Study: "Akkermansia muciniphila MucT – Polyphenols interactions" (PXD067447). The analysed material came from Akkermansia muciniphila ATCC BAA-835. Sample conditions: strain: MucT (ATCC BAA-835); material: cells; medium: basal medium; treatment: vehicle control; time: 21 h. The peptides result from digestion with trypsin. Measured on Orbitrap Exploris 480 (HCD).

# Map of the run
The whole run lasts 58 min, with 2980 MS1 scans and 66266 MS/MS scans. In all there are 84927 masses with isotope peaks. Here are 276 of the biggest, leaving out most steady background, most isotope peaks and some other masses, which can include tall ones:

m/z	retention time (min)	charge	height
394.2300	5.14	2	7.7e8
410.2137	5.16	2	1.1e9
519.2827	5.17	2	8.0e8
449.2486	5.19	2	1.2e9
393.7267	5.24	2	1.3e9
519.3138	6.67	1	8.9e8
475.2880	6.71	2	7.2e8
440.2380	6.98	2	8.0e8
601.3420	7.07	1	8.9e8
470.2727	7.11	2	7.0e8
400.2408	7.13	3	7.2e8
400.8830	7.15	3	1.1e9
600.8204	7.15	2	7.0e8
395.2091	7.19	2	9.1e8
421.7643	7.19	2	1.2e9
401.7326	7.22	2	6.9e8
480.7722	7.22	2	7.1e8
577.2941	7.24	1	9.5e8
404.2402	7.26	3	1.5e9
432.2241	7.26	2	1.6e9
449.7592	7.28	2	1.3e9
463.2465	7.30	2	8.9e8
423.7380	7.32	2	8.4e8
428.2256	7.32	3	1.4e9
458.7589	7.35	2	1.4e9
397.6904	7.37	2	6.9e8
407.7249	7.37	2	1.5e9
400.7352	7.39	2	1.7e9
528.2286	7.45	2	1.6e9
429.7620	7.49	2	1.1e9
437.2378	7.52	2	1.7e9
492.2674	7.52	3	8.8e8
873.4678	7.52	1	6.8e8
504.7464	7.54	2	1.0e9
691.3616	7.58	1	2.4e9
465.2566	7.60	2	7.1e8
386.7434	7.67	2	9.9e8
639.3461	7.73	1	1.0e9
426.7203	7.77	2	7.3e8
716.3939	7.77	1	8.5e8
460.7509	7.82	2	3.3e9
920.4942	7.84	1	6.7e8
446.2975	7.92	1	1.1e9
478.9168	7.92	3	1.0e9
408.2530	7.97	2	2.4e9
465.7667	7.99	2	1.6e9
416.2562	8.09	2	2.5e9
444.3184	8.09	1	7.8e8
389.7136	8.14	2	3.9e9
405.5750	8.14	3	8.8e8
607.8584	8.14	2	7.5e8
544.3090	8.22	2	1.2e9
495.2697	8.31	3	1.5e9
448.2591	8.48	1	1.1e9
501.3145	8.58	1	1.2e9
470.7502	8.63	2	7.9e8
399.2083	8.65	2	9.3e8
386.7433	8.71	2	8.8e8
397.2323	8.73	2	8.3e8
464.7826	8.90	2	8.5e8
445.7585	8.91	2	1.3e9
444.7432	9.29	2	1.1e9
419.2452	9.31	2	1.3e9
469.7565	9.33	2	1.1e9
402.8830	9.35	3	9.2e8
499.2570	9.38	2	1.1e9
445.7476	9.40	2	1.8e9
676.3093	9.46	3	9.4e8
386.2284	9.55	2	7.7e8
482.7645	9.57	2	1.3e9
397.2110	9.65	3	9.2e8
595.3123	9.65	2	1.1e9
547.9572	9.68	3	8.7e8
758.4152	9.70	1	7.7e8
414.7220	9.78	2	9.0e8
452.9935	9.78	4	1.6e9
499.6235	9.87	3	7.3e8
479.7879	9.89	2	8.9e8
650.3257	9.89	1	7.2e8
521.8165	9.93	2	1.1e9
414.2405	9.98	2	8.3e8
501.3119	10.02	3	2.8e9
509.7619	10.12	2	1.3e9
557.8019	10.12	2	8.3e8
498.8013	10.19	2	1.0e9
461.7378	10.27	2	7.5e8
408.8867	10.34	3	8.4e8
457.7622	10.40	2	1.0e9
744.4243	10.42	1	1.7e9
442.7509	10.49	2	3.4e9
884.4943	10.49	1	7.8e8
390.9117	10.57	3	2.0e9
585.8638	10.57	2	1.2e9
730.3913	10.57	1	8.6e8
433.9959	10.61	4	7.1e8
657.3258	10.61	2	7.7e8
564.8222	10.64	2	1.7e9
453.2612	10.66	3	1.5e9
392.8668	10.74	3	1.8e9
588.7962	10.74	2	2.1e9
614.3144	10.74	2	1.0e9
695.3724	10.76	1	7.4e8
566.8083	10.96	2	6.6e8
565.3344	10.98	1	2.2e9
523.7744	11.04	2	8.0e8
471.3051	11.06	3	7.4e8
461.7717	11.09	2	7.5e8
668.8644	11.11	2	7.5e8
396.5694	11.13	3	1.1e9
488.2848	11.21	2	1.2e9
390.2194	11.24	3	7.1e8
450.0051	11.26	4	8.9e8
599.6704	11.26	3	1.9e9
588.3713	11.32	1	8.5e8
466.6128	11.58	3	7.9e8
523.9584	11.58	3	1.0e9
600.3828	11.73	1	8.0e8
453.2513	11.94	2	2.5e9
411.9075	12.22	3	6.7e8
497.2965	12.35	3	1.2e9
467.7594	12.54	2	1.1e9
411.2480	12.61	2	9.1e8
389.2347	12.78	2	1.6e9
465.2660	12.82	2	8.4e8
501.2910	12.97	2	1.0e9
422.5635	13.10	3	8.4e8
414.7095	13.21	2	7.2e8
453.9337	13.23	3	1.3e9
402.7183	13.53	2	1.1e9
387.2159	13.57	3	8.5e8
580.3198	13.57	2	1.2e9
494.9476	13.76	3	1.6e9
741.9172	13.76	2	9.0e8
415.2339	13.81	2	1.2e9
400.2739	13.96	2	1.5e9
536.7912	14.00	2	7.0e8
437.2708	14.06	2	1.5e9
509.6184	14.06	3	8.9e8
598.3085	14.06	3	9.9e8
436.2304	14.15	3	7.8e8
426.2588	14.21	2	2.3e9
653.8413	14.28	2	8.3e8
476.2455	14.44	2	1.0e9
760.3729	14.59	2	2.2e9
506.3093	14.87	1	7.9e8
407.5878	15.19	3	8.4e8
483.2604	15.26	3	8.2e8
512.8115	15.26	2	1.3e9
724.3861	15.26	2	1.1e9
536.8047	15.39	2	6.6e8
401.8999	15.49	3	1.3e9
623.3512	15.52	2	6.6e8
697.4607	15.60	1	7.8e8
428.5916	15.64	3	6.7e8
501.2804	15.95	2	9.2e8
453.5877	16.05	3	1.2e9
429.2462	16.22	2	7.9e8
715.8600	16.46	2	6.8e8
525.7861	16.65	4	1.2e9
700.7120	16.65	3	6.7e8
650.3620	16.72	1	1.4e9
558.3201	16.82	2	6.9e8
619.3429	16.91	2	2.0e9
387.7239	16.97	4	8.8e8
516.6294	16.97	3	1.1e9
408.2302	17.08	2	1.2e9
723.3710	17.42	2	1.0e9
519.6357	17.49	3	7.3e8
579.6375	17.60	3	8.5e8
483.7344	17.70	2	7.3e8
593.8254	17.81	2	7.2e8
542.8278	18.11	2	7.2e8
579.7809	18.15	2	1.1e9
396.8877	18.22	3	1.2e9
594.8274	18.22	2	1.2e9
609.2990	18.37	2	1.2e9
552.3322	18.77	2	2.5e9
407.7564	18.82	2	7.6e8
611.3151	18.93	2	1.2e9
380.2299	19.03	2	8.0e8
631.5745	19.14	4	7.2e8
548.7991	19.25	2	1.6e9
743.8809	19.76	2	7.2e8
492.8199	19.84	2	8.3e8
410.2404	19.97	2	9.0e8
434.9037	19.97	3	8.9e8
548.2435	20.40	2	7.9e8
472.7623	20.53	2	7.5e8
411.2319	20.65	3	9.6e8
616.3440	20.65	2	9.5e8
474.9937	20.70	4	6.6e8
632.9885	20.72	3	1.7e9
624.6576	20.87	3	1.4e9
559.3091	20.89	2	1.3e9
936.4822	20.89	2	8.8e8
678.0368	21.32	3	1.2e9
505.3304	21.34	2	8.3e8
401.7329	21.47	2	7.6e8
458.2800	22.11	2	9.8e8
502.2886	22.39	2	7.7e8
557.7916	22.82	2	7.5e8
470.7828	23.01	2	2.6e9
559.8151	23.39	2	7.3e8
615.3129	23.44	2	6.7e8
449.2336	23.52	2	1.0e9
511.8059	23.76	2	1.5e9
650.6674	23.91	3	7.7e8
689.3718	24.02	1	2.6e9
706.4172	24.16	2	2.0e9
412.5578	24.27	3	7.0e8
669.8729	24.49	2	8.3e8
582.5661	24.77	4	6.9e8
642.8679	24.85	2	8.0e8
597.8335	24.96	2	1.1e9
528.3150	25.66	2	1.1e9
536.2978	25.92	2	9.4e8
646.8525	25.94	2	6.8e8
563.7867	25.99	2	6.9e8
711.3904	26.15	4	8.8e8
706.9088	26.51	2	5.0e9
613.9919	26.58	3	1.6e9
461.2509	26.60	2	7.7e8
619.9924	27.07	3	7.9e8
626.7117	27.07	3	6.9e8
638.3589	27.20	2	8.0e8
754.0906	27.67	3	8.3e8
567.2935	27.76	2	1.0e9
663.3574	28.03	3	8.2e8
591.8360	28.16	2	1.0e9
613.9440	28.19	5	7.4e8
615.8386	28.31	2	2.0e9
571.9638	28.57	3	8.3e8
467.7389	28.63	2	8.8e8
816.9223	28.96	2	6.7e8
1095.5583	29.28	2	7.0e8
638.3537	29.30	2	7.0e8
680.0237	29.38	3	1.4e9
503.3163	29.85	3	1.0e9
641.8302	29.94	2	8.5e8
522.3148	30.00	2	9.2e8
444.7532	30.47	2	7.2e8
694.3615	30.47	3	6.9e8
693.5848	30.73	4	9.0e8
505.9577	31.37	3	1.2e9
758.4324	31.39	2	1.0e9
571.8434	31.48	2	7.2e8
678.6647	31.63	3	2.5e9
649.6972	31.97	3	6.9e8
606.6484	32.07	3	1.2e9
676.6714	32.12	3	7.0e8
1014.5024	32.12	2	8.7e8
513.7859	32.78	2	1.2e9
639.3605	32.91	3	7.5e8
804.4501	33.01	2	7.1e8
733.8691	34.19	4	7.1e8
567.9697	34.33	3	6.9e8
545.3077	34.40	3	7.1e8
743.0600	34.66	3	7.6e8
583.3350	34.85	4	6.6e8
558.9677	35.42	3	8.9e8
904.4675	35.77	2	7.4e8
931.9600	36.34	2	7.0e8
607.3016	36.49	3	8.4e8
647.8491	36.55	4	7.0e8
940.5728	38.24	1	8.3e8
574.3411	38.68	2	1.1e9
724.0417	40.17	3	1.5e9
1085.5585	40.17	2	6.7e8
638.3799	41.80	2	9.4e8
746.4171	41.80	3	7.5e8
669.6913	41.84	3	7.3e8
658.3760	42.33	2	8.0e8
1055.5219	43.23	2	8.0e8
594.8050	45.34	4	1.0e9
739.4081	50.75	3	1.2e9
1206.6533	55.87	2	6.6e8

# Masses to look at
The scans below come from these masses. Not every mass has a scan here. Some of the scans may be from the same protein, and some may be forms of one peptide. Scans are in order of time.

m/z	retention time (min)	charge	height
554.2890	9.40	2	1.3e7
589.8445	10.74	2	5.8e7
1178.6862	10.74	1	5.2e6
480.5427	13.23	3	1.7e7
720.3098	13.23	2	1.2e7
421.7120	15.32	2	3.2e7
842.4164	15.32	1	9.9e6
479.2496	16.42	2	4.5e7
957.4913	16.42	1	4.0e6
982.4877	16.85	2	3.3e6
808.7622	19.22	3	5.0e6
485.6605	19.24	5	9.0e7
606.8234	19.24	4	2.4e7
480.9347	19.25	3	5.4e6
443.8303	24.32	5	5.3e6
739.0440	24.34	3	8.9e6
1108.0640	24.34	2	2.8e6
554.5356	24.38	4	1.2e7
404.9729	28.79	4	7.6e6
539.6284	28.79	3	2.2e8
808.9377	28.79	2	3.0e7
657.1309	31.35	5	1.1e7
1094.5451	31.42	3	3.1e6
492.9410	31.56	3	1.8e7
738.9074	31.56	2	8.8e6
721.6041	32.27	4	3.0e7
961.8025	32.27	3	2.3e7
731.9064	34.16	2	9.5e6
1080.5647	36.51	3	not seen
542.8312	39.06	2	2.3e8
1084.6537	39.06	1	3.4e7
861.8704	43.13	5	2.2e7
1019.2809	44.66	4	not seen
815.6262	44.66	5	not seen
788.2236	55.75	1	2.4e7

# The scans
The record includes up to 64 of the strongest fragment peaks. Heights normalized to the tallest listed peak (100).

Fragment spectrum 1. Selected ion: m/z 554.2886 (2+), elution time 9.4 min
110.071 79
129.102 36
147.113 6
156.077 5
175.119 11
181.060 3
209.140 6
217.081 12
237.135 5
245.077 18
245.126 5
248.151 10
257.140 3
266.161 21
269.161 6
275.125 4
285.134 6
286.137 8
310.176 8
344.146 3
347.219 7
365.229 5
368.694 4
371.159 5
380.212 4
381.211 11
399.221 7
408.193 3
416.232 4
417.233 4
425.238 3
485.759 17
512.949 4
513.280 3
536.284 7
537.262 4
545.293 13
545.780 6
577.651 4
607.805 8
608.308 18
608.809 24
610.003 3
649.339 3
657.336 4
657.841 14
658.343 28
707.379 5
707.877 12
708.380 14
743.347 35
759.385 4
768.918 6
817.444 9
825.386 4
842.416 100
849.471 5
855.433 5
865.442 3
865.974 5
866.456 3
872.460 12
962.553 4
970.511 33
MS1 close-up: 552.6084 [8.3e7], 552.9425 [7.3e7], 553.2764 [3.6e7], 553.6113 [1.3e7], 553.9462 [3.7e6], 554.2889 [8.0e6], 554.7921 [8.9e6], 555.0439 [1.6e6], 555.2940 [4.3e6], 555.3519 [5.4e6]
Candidate: HKVGNSFYR (confidence 99%)
Protein: Methionine aminopeptidase (map, B2UQN2)
Assigned peaks:
imm(H) 110.071
y1 175.119
b2-18 248.151
b2 266.161
b3-18 347.219
b3 365.229
y8^2 485.759
precursor-17^2 545.780
y6 743.347
y7-17 825.386
y7 842.416
y8 970.511

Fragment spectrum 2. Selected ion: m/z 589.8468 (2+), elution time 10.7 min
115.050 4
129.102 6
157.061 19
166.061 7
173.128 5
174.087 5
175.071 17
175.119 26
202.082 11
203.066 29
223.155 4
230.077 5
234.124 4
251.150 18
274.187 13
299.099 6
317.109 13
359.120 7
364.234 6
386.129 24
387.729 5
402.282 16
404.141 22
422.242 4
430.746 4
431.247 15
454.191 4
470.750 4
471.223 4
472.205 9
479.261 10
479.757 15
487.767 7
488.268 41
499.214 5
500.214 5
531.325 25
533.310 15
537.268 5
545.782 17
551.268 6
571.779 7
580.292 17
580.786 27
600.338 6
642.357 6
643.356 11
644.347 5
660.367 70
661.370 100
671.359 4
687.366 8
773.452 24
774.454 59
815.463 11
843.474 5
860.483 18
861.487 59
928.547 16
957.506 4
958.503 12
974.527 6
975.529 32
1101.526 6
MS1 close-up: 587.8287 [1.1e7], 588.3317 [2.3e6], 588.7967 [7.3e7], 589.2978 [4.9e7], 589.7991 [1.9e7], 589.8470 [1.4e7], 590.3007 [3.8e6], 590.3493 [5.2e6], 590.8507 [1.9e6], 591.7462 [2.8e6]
Candidate: IHIKSPGEVAK (confidence 90%)
Protein: Methionine aminopeptidase (map, B2UQN2)
Assigned peaks:
y1-18 129.102
a2 223.155
b2 251.150
b3 364.234
y10^2 533.310
y6 600.338
y7 687.366
y8 815.463
y9 928.547
Probably mixed in: SDNSIEEKVR [z=2] - y1 175.119, b2 203.066, y2 274.187, b3 317.109, y3 402.282, b4 404.141, y4 531.325, y5 660.367, y6 773.452, y7 860.483, y8 974.527

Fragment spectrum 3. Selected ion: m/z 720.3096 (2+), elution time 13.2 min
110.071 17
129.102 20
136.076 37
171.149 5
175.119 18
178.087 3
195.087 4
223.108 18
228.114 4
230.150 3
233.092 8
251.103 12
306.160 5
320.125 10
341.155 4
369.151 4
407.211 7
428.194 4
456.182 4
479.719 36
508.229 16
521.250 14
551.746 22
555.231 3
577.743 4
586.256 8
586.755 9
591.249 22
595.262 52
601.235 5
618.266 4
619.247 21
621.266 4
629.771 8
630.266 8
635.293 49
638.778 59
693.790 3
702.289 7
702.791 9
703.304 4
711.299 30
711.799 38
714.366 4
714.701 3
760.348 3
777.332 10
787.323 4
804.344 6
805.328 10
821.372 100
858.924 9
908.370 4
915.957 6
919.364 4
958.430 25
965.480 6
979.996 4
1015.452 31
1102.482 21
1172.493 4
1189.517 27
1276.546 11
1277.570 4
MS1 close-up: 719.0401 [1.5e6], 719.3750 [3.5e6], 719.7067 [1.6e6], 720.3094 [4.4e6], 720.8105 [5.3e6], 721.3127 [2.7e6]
Candidate: YSSSGHWNNTMR (confidence 99%)
Protein: PA14 domain-containing protein (Amuc_1246, B2URI6)
Assigned peaks:
imm(H) 110.071
imm(Y) 136.076
y1 175.119
int(GH) 195.087
a2 223.108
b2-18 233.092
b2 251.103
y2 306.160
b3-18 320.125
int(SSGH) 369.151
y3 407.211
y7^2 479.719
y8^2 508.229
y4 521.250
y9^2 551.746
y10-18^2 586.256
y10-18^2 isotope 586.755
a6 591.249
y10^2 595.262
b6-18 601.235
y5-17 618.266
b6 619.247
y11-18^2 629.771
y11-17^2 630.266
y5 635.293
y11^2 638.778
precursor-18^2 711.299
precursor-17^2 711.799
a7 777.332
b7-18 787.323
y6-17 804.344
b7 805.328
y6 821.372
b8 919.364
y7 958.430
y8 1015.452
y9 1102.482
y10-17 1172.493
y10 1189.517
y11 1276.546

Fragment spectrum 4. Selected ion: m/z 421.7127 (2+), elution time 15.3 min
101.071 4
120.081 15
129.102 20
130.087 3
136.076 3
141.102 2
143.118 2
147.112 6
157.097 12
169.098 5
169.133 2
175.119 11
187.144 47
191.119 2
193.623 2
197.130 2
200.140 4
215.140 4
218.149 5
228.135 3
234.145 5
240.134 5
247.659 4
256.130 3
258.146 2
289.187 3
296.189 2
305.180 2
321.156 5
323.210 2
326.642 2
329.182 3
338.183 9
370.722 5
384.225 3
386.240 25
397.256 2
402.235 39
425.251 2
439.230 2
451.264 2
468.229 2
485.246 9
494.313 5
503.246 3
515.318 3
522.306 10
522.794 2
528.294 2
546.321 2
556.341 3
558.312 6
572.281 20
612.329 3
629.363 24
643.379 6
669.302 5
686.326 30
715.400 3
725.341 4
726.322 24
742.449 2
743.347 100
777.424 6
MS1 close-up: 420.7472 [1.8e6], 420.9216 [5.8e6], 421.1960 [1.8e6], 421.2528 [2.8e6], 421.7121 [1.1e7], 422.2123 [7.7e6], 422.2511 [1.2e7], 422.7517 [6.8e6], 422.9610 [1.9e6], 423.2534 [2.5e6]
Candidate: VGNSFYR (confidence 99%)
Protein: Methionine aminopeptidase (map, B2UQN2)
Assigned peaks:
imm(F) 120.081
a2 129.102
imm(Y) 136.076
b2 157.097
y1 175.119
y2-17 321.156
y2 338.183
y3-17 468.229
y3 485.246
y4 572.281
y5-17 669.302
y5 686.326
y6-18 725.341
y6-17 726.322
y6 743.347

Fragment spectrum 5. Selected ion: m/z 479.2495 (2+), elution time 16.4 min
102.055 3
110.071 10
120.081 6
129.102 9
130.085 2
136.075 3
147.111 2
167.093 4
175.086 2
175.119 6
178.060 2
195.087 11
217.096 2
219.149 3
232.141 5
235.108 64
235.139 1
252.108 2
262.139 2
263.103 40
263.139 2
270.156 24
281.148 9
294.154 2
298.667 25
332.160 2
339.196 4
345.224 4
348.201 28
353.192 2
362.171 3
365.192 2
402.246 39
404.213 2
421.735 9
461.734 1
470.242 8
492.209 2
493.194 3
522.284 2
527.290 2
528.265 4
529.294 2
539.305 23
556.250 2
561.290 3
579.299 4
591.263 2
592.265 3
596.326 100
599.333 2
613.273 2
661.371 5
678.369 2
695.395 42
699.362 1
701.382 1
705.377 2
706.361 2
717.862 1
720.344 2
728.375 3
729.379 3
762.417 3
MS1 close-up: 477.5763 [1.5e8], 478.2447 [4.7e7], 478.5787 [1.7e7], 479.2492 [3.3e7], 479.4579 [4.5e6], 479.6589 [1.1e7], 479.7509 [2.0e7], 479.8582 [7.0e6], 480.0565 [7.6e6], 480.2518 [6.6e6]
Candidate: DFVGHGIGR (confidence 99%)
Protein: Methionine aminopeptidase (map, B2UQN2)
Assigned peaks:
imm(H) 110.071
imm(F) 120.081
int(GH-28) 167.093
y1 175.119
int(GH) 195.087
y2 232.141
a2 235.108
int(GHG) 252.108
b2 263.103
y5^2 270.156
int(VGH) 294.154
y6^2 298.667
y3 345.224
y7^2 348.201
b3 362.171
int(GHGI) 365.192
y4 402.246
y8^2 421.735
precursor-18^2 470.242
y5-17 522.284
y5 539.305
b5 556.250
y6-17 579.299
y6 596.326
b6 613.273
y7-17 678.369
y7 695.395

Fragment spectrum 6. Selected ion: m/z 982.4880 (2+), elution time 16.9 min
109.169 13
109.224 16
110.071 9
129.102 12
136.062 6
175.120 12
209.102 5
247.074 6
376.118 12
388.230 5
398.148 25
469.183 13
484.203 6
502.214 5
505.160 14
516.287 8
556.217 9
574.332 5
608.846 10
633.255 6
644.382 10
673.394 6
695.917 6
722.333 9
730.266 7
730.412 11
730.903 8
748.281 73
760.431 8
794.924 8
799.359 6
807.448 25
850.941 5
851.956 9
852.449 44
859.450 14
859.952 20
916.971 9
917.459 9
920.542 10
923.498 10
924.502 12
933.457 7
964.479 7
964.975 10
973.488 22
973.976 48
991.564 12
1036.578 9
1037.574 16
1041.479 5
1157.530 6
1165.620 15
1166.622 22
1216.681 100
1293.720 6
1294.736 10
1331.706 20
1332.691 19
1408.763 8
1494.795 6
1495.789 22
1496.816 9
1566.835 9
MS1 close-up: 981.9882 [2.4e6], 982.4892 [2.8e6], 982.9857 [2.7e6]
Candidate: MDEEKDPQAIYKQNVR (confidence 99%)
Protein: Uncharacterized protein (Amuc_1365, B2UKR6)
Assigned peaks:
y1 175.120
b2 247.074
b3 376.118
y3 388.230
int(DEEK) 502.214
b4 505.160
y4 516.287
y10^2 608.846
b5 633.255
y5 644.382
b6-18 730.266
y12^2 730.412
b6 748.281
y13^2 794.924
y6 807.448
y14-17^2 850.941
y14^2 859.450
y14^2 isotope 859.952
y15^2 916.971
y7 920.542
precursor-18^2 973.488
precursor-17^2 973.976
y8 991.564
b10 1157.530
y10 1216.681
y11 1331.706

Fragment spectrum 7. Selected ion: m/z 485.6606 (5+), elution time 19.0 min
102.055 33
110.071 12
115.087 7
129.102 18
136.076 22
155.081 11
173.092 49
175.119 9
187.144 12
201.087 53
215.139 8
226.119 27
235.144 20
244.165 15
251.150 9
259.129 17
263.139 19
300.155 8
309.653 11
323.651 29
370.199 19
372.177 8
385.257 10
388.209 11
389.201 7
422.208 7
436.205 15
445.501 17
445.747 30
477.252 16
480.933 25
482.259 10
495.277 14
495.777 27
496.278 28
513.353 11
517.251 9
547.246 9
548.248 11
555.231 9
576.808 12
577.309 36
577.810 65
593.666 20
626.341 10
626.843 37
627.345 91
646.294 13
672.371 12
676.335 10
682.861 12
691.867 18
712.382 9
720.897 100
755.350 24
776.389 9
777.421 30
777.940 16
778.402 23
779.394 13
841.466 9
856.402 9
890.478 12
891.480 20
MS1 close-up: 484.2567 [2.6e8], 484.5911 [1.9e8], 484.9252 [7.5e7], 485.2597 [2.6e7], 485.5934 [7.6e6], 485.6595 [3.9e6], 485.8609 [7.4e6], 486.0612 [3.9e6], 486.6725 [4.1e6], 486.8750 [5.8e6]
Candidate: HLHEEPQIPNYRPHYKLPR (confidence 99%)
Protein: Methionine aminopeptidase (map, B2UQN2)
Assigned peaks:
imm(E) 102.055
imm(H) 110.071
imm(Y) 136.076
y1 175.119
b2 251.150
b4^2 259.129
b5^2 323.651
b3-18 370.199
b6^2 372.177
y3 385.257
b3 388.209
b7^2 436.205
y11^3 480.933
precursor-17^5 482.259
y4 513.353
b4 517.251
y14^3 593.666
b5 646.294
y10^2 672.371
y11-17^2 712.382
y11^2 720.897
y13^2 841.466

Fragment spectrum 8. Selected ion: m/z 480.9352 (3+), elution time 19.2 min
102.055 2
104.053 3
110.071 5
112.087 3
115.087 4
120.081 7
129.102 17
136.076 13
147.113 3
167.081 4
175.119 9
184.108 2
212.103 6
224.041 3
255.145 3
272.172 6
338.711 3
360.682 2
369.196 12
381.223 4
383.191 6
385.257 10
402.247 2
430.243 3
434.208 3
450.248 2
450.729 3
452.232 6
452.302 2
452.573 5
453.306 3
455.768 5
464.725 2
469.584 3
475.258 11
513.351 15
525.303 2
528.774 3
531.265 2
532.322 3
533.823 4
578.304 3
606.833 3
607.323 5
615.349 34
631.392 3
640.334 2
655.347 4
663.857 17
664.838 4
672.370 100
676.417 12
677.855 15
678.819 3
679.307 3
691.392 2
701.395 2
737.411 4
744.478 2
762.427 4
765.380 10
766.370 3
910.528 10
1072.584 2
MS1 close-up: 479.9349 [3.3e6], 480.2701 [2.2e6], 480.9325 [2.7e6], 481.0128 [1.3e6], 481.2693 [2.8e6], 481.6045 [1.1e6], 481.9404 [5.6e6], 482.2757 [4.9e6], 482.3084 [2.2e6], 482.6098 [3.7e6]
Compared with scan 7, this peptide measures about 983.48 Da lighter. The two peak together, so the shorter may have broken off the longer in the ion source. The peaks in common include that scan's y1, y3, y4 and y10^2.
Candidate: PNYRPHYKLPR (confidence 99%)
Protein: Methionine aminopeptidase (map, B2UQN2)
Assigned peaks:
imm(H) 110.071
imm(R-17) 112.087
imm(Y) 136.076
y1 175.119
a2 184.108
b2 212.103
y2-17 255.145
y2 272.172
y5^2 338.711
b6^2 383.191
y3 385.257
y7^2 455.768
b7^2 464.725
precursor-17^3 475.258
y4 513.351
y8-17^2 525.303
b8^2 528.774
b4 531.265
y8^2 533.823
y9-17^2 606.833
y9^2 615.349
y10-17^2 663.857
y10^2 672.370
y5 676.417
b6 765.380
y7 910.528

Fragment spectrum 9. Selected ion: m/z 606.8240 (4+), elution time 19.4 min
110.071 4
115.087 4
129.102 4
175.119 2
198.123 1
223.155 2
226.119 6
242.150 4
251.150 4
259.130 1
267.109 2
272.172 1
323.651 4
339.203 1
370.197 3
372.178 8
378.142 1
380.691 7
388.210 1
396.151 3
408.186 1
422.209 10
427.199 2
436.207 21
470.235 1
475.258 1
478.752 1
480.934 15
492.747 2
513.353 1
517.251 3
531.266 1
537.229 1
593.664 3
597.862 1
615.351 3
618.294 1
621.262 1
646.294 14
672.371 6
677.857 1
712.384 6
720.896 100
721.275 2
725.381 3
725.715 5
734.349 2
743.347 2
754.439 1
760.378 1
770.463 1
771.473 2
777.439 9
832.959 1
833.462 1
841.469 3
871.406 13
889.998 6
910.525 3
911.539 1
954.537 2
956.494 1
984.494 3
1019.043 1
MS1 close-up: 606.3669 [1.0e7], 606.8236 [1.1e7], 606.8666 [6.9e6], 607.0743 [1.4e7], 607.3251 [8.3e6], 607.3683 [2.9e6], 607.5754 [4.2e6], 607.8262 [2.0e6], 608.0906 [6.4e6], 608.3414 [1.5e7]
Same neutral mass as scan 7, at another charge and at about the same time. The peaks in common include scan 7's b7^2, y1, y4, y10^2, y11^2, y11^3, y13^2 and y14^3.
Candidate: HLHEEPQIPNYRPHYKLPR (confidence 99%)
Protein: Methionine aminopeptidase (map, B2UQN2)
Assigned peaks:
imm(H) 110.071
y1 175.119
int(PQ-28) 198.123
a2 223.155
int(PQ) 226.119
int(QI) 242.150
b2 251.150
b4^2 259.130
int(HE) 267.109
y2 272.172
b5^2 323.651
int(PQI) 339.203
b3-18 370.197
b6^2 372.178
int(HEE-18) 378.142
b3 388.210
int(HEE) 396.151
b7-18^2 427.199
b7^2 436.207
y11^3 480.934
b8^2 492.747
y4 513.353
b4 517.251
int(PNYR) 531.266
y14^3 593.664
y9^2 615.351
b5 646.294
y10^2 672.371
y11-17^2 712.384
y11^2 720.896
y17^3 725.381
y17^3 isotope 725.715
b6 743.347
y12^2 777.439
y13-17^2 832.959
y13-17^2 isotope 833.462
y13^2 841.469
b7 871.406
y14^2 889.998
y7 910.525
a8 956.494
b8 984.494
y16^2 1019.043

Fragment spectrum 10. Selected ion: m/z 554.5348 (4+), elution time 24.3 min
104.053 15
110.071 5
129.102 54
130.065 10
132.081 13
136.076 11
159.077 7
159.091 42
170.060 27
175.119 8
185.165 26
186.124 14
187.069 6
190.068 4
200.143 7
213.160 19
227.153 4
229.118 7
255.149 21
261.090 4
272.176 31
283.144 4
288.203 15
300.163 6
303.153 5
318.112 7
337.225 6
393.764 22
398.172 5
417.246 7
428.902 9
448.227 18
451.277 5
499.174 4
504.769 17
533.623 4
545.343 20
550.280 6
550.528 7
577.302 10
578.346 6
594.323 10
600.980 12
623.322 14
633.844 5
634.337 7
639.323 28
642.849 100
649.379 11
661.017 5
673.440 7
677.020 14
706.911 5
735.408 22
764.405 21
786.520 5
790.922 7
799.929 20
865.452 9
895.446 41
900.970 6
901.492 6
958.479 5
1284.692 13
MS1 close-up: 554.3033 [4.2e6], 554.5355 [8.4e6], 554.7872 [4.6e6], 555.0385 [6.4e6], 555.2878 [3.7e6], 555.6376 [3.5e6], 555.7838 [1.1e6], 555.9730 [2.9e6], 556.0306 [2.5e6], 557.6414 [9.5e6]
Candidate: WLDAMEGKPGNDDLKKELR (confidence 99%)
Protein: PA14 domain-containing protein (Amuc_1246, B2URI6)
Assigned peaks:
imm(M) 104.053
imm(W) 159.091
y1 175.119
int(GK) 186.124
int(LD) 229.118
int(ME) 261.090
a2 272.176
y2 288.203
int(DAM) 318.112
y5^2 337.225
y6^2 393.764
y3 417.246
y11^3 428.902
y7^2 451.277
y14^3 533.623
y4 545.343
precursor-17^4 550.280
precursor-17^4 isotope 550.528
y15^3 577.302
y10^2 594.323
y16^3 600.980
y11-18^2 633.844
y11-17^2 634.337
y17^3 639.323
y11^2 642.849
y5 673.440
y18^3 677.020
y13^2 735.408
y6 786.520
y14-18^2 790.922
y14^2 799.929
y15^2 865.452
y16^2 900.970
y17^2 958.479
y11 1284.692

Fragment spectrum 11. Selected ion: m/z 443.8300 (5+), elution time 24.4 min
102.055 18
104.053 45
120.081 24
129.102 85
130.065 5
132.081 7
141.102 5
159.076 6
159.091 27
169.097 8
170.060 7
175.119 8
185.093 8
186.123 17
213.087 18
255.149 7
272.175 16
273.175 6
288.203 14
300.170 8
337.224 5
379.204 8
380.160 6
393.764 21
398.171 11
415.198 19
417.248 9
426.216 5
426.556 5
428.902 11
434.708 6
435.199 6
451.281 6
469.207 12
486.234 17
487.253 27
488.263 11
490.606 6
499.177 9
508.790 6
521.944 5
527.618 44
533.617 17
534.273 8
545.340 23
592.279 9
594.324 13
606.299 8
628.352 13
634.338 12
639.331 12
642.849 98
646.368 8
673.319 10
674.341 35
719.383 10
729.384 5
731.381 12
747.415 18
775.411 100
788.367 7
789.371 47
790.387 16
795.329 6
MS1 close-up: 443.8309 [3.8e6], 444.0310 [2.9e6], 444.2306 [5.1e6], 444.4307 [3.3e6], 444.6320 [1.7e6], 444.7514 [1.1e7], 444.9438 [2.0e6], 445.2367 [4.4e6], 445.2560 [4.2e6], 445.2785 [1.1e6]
The same neutral mass as scan 10, at another charge and at about the same time. The peaks in common include that scan's y4, y5^2, y6^2, y7^2, y10^2, y11^2, y11^3 and y14^3.
Candidate: WLDAMEGKPGNDDLKKELR (confidence 99%)
Protein: PA14 domain-containing protein (Amuc_1246, B2URI6)
Assigned peaks:
imm(E) 102.055
imm(M) 104.053
imm(W) 159.091
y1 175.119
a2 272.175
y4^2 273.175
y2 288.203
b2 300.170
y5^2 337.224
y6^2 393.764
b3 415.198
y3 417.248
y11^3 428.902
y7^2 451.281
b4 486.234
y13^3 490.606
int(PGNDD) 499.177
y8^2 508.790
y14^3 533.617
y4 545.340
y10^2 594.324
y11-17^2 634.338
y11^2 642.849

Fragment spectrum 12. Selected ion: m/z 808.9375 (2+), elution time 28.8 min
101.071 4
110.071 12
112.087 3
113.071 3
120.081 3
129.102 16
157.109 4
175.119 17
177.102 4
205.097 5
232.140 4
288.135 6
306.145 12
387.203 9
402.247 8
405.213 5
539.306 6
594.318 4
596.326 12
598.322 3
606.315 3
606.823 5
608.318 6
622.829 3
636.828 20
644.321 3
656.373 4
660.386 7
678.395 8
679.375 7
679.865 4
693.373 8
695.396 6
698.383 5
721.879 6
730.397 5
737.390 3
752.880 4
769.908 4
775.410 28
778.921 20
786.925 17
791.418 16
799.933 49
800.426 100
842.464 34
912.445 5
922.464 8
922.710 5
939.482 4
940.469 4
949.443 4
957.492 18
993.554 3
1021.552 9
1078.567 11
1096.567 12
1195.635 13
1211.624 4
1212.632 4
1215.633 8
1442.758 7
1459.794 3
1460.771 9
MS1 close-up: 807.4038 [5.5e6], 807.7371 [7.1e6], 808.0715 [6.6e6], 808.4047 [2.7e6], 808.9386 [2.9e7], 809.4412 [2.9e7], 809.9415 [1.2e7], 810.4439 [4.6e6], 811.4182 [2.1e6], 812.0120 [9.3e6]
Relative to scan 5, this peptide measures about 659.38 Da heavier. The peaks in common include that scan's y1, y2, y4, y5, y6 and y7. Shifted by that mass: that scan's b3 to 1021.552 (b9 here), b5 to 1215.633 (b11 here).
Candidate: GFTVVRDFVGHGIGR (confidence 99%)
Protein: Methionine aminopeptidase (map, B2UQN2)
Assigned peaks:
imm(H) 110.071
imm(R-17) 112.087
imm(F) 120.081
y1-18 157.109
y1 175.119
a2 177.102
b2 205.097
y2 232.140
b3-18 288.135
b3 306.145
b4-18 387.203
y4 402.247
b4 405.213
y5 539.306
y6 596.326
y11-17^2 598.322
b11^2 608.318
b12^2 636.828
y12^2 656.373
b6 660.386
b13^2 693.373
y7 695.396
y13-17^2 698.383
b14^2 721.879
b7 775.410
precursor-18^2 799.933
precursor-17^2 800.426
y8 842.464
y9-18 939.482
y9-17 940.469
y9 957.492
a9 993.554
b9 1021.552
b10 1078.567
y10-17 1096.567
y11-17 1195.635
b11 1215.633
b14 1442.758

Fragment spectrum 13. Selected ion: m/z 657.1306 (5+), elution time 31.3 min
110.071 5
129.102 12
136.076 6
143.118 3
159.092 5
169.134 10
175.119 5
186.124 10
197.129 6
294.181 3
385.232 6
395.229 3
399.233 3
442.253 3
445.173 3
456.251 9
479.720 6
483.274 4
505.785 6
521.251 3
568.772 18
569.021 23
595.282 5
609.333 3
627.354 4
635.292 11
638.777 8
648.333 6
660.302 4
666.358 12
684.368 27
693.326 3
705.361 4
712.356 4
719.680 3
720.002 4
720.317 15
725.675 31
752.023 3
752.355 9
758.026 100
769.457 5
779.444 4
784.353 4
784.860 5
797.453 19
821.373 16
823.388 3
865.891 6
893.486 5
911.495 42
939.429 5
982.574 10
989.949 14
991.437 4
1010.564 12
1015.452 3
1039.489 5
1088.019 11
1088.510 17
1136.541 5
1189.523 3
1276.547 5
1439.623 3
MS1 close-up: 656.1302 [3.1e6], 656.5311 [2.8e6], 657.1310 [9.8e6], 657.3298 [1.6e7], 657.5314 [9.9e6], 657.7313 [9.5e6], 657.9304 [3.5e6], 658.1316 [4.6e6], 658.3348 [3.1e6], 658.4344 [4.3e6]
Against scan 3, the neutral mass is about 1842.01 Da heavier. The peaks in common include that scan's y4, y5, y6, y7^2, y8, y10, y11 and y11^2.
Candidate: ELREVGINVPPVTFYKYSSSGHWNNTMR (confidence 99%)
Protein: PA14 domain-containing protein (Amuc_1246, B2URI6)
Assigned peaks:
imm(H) 110.071
imm(Y) 136.076
imm(W) 159.092
int(VP-28) 169.134
y1 175.119
int(VP) 197.129
int(VPP) 294.181
int(PPVT) 395.229
b3 399.233
b8^2 456.251
y7^2 479.720
b9^2 505.785
y4 521.251
b5-18 609.333
b5 627.354
y5 635.292
y11^2 638.777
y16^3 660.302
b6-18 666.358
b6 684.368
y17^3 693.326
int(PPVTFY) 705.361
y12^2 720.317
y18^3 725.675
y19^3 758.026
a7 769.457
b7-18 779.444
y13^2 784.353
y13^2 isotope 784.860
b7 797.453
y6 821.373
y14^2 865.891
b8-18 893.486
b8 911.495
y15^2 939.429
a9 982.574
y16^2 989.949
b9 1010.564
y8 1015.452
y17^2 1039.489
y18^2 1088.019
y19^2 1136.541
y10 1189.523
y11 1276.547
y12 1439.623

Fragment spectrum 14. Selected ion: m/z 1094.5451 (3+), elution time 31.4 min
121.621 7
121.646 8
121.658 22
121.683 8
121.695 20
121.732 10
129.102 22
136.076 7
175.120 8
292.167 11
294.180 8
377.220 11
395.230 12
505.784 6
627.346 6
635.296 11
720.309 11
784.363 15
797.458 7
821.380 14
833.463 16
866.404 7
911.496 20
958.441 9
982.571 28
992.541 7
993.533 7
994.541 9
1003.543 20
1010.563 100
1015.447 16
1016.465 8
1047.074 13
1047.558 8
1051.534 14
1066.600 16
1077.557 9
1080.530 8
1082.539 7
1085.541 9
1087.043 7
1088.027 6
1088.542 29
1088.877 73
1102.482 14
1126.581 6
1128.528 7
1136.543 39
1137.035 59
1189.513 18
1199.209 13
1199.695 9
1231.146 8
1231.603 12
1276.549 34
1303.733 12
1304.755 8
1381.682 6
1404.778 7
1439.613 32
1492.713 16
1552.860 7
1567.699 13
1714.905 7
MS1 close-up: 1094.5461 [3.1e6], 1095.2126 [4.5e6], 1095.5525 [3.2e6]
Same neutral mass as scan 13, in a different charge state and at about the same time. Recurring here: that scan's y8, y10, y11, y12, y12^2, y13^2, y18^2 and y19^2.
Candidate: ELREVGINVPPVTFYKYSSSGHWNNTMR (confidence 99%)
Protein: PA14 domain-containing protein (Amuc_1246, B2URI6)
Assigned peaks:
imm(Y) 136.076
y1 175.120
int(YK) 292.167
int(VPP) 294.180
int(PPVT) 395.230
b9^2 505.784
b5 627.346
y5 635.296
y12^2 720.309
y13^2 784.363
b7 797.458
y6 821.380
b8 911.496
y7 958.441
a9 982.571
b9-18 992.541
b9-17 993.533
b17-18^2 994.541
b17^2 1003.543
b9 1010.563
y8 1015.447
b18^2 1047.074
y27^3 1051.534
y18^2 1088.027
precursor-18^3 1088.542
precursor-17^3 1088.877
y9 1102.482
y19^2 1136.543
y19^2 isotope 1137.035
y10 1189.513
b22^2 1231.146
y11 1276.549
b12 1303.733
b13 1404.778
y12 1439.613
y13 1567.699
b15 1714.905

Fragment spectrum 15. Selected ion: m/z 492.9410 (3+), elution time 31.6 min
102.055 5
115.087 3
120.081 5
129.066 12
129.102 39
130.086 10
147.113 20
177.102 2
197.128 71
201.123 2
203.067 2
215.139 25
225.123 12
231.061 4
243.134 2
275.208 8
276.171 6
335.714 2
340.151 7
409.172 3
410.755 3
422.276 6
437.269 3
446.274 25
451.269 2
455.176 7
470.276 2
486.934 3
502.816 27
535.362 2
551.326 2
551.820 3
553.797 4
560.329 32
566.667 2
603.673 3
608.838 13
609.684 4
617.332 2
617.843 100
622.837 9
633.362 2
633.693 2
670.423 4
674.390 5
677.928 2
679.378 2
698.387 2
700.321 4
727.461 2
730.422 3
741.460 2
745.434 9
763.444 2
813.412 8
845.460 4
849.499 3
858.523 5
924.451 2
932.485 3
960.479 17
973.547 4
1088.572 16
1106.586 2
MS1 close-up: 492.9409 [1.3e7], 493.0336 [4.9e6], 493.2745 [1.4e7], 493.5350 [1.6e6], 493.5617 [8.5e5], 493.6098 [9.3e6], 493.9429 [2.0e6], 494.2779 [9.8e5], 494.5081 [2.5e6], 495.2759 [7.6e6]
Candidate: EIDDIAREIFKK (confidence 99%)
Protein: Methionine aminopeptidase (map, B2UQN2)
Assigned peaks:
a1 102.055
imm(F) 120.081
y1-18 129.102
y1-17 130.086
y1 147.113
int(DD-28) 203.067
a2 215.139
b2-18 225.123
int(DD) 231.061
b2 243.134
y2 275.208
int(FK) 276.171
b3-18 340.151
y6^2 410.755
y3 422.276
y7-18^2 437.269
y7^2 446.274
b4-18 455.176
int(IARE) 470.276
precursor-18^3 486.934
y8^2 502.816
y4 535.362
y9-18^2 551.326
y9-17^2 551.820
y9^2 560.329
y10-18^2 608.838
y10^2 617.843
y11^2 674.390
b7 813.412
b8-18 924.451

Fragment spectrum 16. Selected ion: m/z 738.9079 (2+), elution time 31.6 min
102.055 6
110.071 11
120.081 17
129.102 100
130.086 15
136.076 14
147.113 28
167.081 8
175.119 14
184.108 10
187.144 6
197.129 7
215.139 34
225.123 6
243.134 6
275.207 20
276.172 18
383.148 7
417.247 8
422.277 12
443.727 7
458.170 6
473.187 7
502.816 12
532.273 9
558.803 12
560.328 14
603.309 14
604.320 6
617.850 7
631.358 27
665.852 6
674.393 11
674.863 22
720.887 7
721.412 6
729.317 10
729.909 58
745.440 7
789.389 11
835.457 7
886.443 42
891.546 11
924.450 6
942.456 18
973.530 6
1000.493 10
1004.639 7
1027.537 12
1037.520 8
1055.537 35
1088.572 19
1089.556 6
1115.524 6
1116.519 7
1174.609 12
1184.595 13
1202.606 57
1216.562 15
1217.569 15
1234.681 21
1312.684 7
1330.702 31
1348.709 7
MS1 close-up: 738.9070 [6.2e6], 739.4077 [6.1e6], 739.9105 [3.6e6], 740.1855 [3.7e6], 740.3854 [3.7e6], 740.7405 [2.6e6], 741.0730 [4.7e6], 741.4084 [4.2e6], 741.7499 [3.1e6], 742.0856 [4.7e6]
The same neutral mass as scan 15, at another charge and at about the same time. The peaks in common include that scan's b2, y1, y2, y3, y8^2, y9^2, y10^2 and y11^2.
Candidate: EIDDIAREIFKK (confidence 99%)
Protein: Methionine aminopeptidase (map, B2UQN2)
Assigned peaks:
a1 102.055
imm(F) 120.081
y1-18 129.102
y1-17 130.086
y1 147.113
a2 215.139
b2-18 225.123
b2 243.134
y2 275.207
int(FK) 276.172
y3 422.277
b4 473.187
y8^2 502.816
y9^2 560.328
y10^2 617.850
b11^2 665.852
y11^2 674.393
precursor-18^2 729.909
y7 891.546
b8-18 924.450
b8 942.456
a9 1027.537
b9-18 1037.520
b9 1055.537
a10 1174.609
b10-18 1184.595
b10 1202.606
y10 1234.681
b11-18 1312.684
b11 1330.702
Probably mixed in: QMTDNPWADIER [z=2] - y1 175.119, y3 417.247, y4 532.273, y5 603.309, y6 789.389, y7 886.443, y10 1216.562

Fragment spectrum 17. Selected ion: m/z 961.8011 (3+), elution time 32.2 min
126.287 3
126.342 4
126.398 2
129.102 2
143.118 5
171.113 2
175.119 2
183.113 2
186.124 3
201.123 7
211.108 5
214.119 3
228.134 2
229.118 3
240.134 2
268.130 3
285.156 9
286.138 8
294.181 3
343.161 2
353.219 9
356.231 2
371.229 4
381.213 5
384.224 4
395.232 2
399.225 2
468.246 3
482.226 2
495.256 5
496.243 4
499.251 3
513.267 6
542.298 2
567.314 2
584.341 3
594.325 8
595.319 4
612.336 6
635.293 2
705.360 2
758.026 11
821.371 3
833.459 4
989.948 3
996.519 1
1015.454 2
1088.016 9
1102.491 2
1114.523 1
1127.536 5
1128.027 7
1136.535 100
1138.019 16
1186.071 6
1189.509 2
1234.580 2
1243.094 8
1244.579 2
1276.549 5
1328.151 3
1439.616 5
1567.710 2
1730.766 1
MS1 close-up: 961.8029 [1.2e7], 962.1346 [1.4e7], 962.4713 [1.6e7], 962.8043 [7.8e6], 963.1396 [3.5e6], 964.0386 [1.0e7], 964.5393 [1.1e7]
Compared with scan 14, this peptide measures about 398.23 Da lighter. Shared peaks include scan 14's y8, y9, y10, y11, y12, y13, y18^2 and y19^2. Moved by the same mass: scan 14's b5 to 229.118 (b2 here), b7 to 399.225 (b4 here), b8 to 513.267 (b5 here), b9 to 612.336 (b6 here).
Candidate: EVGINVPPVTFYKYSSSGHWNNTMR (confidence 99%)
Protein: PA14 domain-containing protein (Amuc_1246, B2URI6)
Assigned peaks:
int(GI-28) 143.118
int(GI) 171.113
y1 175.119
int(NV-28) 186.124
a2 201.123
b2-18 211.108
int(NV) 214.119
int(IN) 228.134
b2 229.118
b3-18 268.130
int(GIN) 285.156
b3 286.138
int(VPP) 294.181
a4 371.229
b4-18 381.213
int(VGIN) 384.224
int(PPVT) 395.232
b4 399.225
b5-18 495.256
b5-17 496.243
b5 513.267
int(PPVTF) 542.298
a6 584.341
b6-18 594.325
b6 612.336
y5 635.293
int(PPVTFY) 705.360
y6 821.371
y16^2 989.948
y8 1015.454
y18^2 1088.016
y9 1102.491
y19-18^2 1127.536
y19-17^2 1128.027
y19^2 1136.535
y20^2 1186.071
y10 1189.509
y21-17^2 1234.580
y21^2 1243.094
y11 1276.549
y23^2 1328.151
y12 1439.616
y13 1567.710
y14 1730.766

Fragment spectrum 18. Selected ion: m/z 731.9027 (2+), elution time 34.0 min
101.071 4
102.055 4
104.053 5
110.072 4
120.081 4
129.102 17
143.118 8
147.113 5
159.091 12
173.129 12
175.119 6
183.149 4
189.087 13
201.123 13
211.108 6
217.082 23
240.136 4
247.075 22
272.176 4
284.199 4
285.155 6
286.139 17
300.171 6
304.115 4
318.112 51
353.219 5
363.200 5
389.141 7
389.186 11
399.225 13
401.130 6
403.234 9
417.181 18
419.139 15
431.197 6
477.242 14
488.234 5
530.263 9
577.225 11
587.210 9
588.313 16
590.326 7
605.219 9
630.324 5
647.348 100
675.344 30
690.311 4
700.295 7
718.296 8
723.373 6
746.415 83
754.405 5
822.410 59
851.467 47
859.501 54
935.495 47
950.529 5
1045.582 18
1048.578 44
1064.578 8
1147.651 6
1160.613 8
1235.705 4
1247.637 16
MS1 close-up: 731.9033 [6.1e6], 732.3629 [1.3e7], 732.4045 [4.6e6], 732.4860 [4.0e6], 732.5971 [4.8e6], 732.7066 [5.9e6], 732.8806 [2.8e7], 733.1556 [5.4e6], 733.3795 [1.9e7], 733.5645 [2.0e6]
Candidate: DIGINVPPVTFYK (confidence 80%)
Assigned peaks:
imm(F) 120.081
y1-18 129.102
y1 147.113
a2 201.123
b2-18 211.108
b3 286.139
b4 399.225
y6 754.405
y7 851.467
y8 950.529
y9 1064.578

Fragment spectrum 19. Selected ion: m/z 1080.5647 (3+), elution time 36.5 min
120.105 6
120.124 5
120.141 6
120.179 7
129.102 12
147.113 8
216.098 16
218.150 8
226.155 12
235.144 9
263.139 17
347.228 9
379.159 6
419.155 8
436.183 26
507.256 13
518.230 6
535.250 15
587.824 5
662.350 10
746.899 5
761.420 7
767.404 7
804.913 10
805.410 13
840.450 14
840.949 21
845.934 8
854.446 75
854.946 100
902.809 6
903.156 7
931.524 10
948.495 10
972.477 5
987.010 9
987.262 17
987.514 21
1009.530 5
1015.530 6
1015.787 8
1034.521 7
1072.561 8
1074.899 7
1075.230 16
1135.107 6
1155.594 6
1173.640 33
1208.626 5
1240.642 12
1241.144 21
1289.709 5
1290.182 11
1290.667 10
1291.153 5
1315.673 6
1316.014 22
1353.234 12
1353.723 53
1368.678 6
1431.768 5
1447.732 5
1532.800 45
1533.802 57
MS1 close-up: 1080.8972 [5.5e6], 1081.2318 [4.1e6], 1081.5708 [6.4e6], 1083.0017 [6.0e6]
Candidate: TNYGVPKPDKNKEHVPFDEIGIVWESIK (confidence 99%)
Protein: PA14 domain-containing protein (Amuc_1246, B2URI6)
Assigned peaks:
y1-18 129.102
y1 147.113
b2 216.098
y3 347.228
b3 379.159
b4-17 419.155
b4 436.183
a5 507.256
b5-17 518.230
b5 535.250
y5 662.350
y6 761.420
b14^2 804.913
b14^2 isotope 805.410
b15-17^2 845.934
b15^2 854.446
b15^2 isotope 854.946
y8 931.524
b9 972.477
y10 1173.640
y21^2 1240.642
y21^2 isotope 1241.144
y13 1532.800
y13 isotope 1533.802

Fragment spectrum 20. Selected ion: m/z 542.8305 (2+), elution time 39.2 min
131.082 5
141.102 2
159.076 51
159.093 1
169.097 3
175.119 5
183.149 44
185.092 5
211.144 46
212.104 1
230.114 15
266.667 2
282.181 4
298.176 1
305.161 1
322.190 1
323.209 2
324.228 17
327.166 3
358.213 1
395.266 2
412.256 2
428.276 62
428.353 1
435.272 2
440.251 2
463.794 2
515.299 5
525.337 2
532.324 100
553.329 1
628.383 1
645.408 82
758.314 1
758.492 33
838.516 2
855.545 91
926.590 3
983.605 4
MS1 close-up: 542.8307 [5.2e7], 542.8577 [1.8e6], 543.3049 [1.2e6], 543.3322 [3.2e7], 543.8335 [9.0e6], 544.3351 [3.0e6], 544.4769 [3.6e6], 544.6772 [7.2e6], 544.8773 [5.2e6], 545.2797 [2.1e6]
Candidate: TGAPILPLFR (confidence 99%)
Protein: PA14 domain-containing protein (Amuc_1246, B2URI6)
Assigned peaks:
a2 131.082
int(AP-28) 141.102
b2 159.076
int(AP) 169.097
y1 175.119
int(PI-28) 183.149
int(PI) 211.144
b3-18 212.104
b3 230.114
int(API) 282.181
y2-17 305.161
y2 322.190
y5^2 323.209
int(PIL) 324.228
b4 327.166
int(PLF) 358.213
int(APIL) 395.266
a5 412.256
y7^2 428.276
y3 435.272
b5 440.251
y8^2 463.794
y4-17 515.299
a6 525.337
y4 532.324
b6 553.329
y5-17 628.383
y5 645.408
y6 758.492
y7-17 838.516
y7 855.545
y8 926.590
y9 983.605

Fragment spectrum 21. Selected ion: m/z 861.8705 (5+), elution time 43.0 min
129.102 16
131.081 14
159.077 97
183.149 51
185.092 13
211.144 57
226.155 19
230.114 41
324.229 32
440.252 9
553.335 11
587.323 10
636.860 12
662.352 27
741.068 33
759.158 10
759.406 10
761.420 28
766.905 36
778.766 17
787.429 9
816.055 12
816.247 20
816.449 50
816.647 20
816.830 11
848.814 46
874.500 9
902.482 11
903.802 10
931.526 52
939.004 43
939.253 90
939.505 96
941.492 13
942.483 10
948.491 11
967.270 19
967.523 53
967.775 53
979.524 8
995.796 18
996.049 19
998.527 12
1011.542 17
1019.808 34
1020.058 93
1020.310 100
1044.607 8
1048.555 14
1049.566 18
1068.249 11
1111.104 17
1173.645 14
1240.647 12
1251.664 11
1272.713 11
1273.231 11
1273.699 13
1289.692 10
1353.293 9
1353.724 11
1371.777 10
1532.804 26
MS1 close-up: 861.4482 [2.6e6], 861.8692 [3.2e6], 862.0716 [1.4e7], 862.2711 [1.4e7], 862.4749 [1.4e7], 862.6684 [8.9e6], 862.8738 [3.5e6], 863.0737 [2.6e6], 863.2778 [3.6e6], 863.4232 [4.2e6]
Relative to scan 19, this peptide measures about 1065.64 Da heavier. The peaks in common include scan 19's y5, y6, y8, y10, y13 and y21^2.
Candidate: TGAPILPLFRTNYGVPKPDKNKEHVPFDEIGIVWESIK (confidence 90%)
Protein: PA14 domain-containing protein (Amuc_1246, B2URI6)
Assigned peaks:
y1-18 129.102
a2 131.081
b2 159.077
b3 230.114
int(PIL) 324.229
b5 440.252
b6 553.335
y5 662.352
y6 761.420
y13^2 766.905
y7 874.500
y23^3 902.482
y8 931.526
y9 1044.607
y10 1173.645
y21^2 1240.647
y32^3 1251.664
y13 1532.804

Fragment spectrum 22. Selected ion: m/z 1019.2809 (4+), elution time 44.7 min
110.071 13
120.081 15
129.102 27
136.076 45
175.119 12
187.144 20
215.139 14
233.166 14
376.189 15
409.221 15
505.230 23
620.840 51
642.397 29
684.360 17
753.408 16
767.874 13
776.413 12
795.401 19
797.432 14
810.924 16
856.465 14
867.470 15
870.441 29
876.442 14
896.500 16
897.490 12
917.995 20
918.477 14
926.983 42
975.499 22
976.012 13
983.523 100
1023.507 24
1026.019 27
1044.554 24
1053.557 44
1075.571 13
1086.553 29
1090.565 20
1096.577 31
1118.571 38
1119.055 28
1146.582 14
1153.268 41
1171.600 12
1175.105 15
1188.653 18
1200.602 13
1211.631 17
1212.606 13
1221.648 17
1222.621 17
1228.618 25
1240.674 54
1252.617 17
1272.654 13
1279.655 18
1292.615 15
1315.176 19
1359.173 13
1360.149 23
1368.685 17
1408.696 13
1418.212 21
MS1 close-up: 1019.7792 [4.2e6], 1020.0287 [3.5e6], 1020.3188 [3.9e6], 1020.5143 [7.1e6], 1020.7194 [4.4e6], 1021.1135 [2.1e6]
Candidate: RIQNGDIVSLDVGAIVDGWHGDNAMTVPVGMVDPEKLR (confidence 90%)
Protein: Methionine aminopeptidase (map, B2UQN2)
Assigned peaks:
imm(H) 110.071
y1 175.119
y11^2 620.840
y5 642.397
b13^2 684.360
b15^2 776.413
b7 797.432
y16-17^2 870.441
b8 896.500
b9 983.523
y9 1044.554
b11 1211.631
y11 1240.674
b26-18^2 1359.173
b27-18^2 1408.696
Probably mixed in: LFDELGIEPEIYHLNEAHGLAAAFHVLAKTGSVEEVR [z=4] - b3 376.189, b4 505.230, y8 876.442, y10 1075.571, y11 1188.653

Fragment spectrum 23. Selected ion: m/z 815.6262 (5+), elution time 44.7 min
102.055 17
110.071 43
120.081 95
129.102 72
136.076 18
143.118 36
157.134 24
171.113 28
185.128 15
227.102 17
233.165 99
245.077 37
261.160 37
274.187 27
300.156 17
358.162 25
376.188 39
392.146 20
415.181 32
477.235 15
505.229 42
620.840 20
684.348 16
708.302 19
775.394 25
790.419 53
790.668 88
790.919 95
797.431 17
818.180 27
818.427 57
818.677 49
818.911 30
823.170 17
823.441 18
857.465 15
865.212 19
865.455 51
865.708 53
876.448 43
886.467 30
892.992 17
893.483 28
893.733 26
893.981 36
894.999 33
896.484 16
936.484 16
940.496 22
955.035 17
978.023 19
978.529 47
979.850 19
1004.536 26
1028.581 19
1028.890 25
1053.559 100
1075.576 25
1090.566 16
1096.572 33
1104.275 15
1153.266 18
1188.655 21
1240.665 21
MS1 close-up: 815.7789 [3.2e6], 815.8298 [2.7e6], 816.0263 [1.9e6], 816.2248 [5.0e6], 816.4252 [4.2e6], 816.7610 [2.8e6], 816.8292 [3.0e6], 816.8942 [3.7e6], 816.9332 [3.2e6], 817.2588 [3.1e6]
The same neutral mass as scan 22, at another charge and at about the same time. The peaks in common include that scan's b7, b8, y11 and y11^2.
Candidate: RIQNGDIVSLDVGAIVDGWHGDNAMTVPVGMVDPEKLR (confidence 60%)
Protein: Methionine aminopeptidase (map, B2UQN2), if the peptide is right
Assigned peaks:
imm(E) 102.055
imm(H) 110.071
y11^2 620.840
b6 684.348
b7 797.431
b8 896.484
y17^2 936.484
y11 1240.665

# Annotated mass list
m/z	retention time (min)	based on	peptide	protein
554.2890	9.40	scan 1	HKVGNSFYR	map
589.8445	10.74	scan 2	IHIKSPGEVAK	map
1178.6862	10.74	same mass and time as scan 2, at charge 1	IHIKSPGEVAK	map
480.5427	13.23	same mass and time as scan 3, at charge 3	YSSSGHWNNTMR	PA14 domain-containing protein (B2URI6)
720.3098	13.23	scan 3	YSSSGHWNNTMR	PA14 domain-containing protein (B2URI6)
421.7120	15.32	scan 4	VGNSFYR	map
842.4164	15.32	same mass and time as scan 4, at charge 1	VGNSFYR	map
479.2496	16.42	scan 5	DFVGHGIGR	map
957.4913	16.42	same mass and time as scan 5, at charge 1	DFVGHGIGR	map
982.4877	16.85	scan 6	MDEEKDPQAIYKQNVR	Uncharacterized protein (B2UKR6)
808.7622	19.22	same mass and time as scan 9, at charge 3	HLHEEPQIPNYRPHYKLPR	map
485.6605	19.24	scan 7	HLHEEPQIPNYRPHYKLPR	map
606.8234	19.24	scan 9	HLHEEPQIPNYRPHYKLPR	map
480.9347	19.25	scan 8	PNYRPHYKLPR	map
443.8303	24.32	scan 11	WLDAMEGKPGNDDLKKELR	PA14 domain-containing protein (B2URI6)
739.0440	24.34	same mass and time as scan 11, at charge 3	WLDAMEGKPGNDDLKKELR	PA14 domain-containing protein (B2URI6)
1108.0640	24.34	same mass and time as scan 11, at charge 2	WLDAMEGKPGNDDLKKELR	PA14 domain-containing protein (B2URI6)
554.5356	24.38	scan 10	WLDAMEGKPGNDDLKKELR	PA14 domain-containing protein (B2URI6)
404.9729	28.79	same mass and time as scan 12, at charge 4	GFTVVRDFVGHGIGR	map
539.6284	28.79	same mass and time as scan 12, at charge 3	GFTVVRDFVGHGIGR	map
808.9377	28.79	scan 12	GFTVVRDFVGHGIGR	map
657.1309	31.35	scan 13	ELREVGINVPPVTFYKYSSSGHWNNTMR	PA14 domain-containing protein (B2URI6)
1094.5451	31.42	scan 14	ELREVGINVPPVTFYKYSSSGHWNNTMR	PA14 domain-containing protein (B2URI6)
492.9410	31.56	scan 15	EIDDIAREIFKK	map
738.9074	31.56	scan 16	EIDDIAREIFKK	map
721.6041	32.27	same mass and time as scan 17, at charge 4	EVGINVPPVTFYKYSSSGHWNNTMR	PA14 domain-containing protein (B2URI6)
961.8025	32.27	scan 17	EVGINVPPVTFYKYSSSGHWNNTMR	PA14 domain-containing protein (B2URI6)
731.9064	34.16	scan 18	DIGINVPPVTFYK (uncertain)	-
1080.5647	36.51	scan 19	TNYGVPKPDKNKEHVPFDEIGIVWESIK	PA14 domain-containing protein (B2URI6)
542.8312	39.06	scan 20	TGAPILPLFR	PA14 domain-containing protein (B2URI6)
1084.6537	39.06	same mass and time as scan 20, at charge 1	TGAPILPLFR	PA14 domain-containing protein (B2URI6)
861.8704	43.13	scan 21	TGAPILPLFRTNYGVPKPDKNKEHVPFDEIGIVWESIK	PA14 domain-containing protein (B2URI6)
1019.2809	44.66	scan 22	RIQNGDIVSLDVGAIVDGWHGDNAMTVPVGMVDPEKLR	map
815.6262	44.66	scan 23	RIQNGDIVSLDVGAIVDGWHGDNAMTVPVGMVDPEKLR (uncertain)	map, if the peptide is right
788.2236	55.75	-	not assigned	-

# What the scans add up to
- Scans 1, 2, 4, 5, 7, 8, 9, 12, 15, 16 and 22: 9 peptides of Methionine aminopeptidase (map, B2UQN2). These scans cover residues 5-15, 42-62, 87-124 and 161-194 of its 265 residues. Scan 23 may belong here too.
- Scans 3, 10, 11, 13, 14, 17, 19, 20 and 21: 7 peptides of PA14 domain-containing protein (Amuc_1246, B2URI6). These scans cover residues 285-328 and 378-415 of its 415 residues.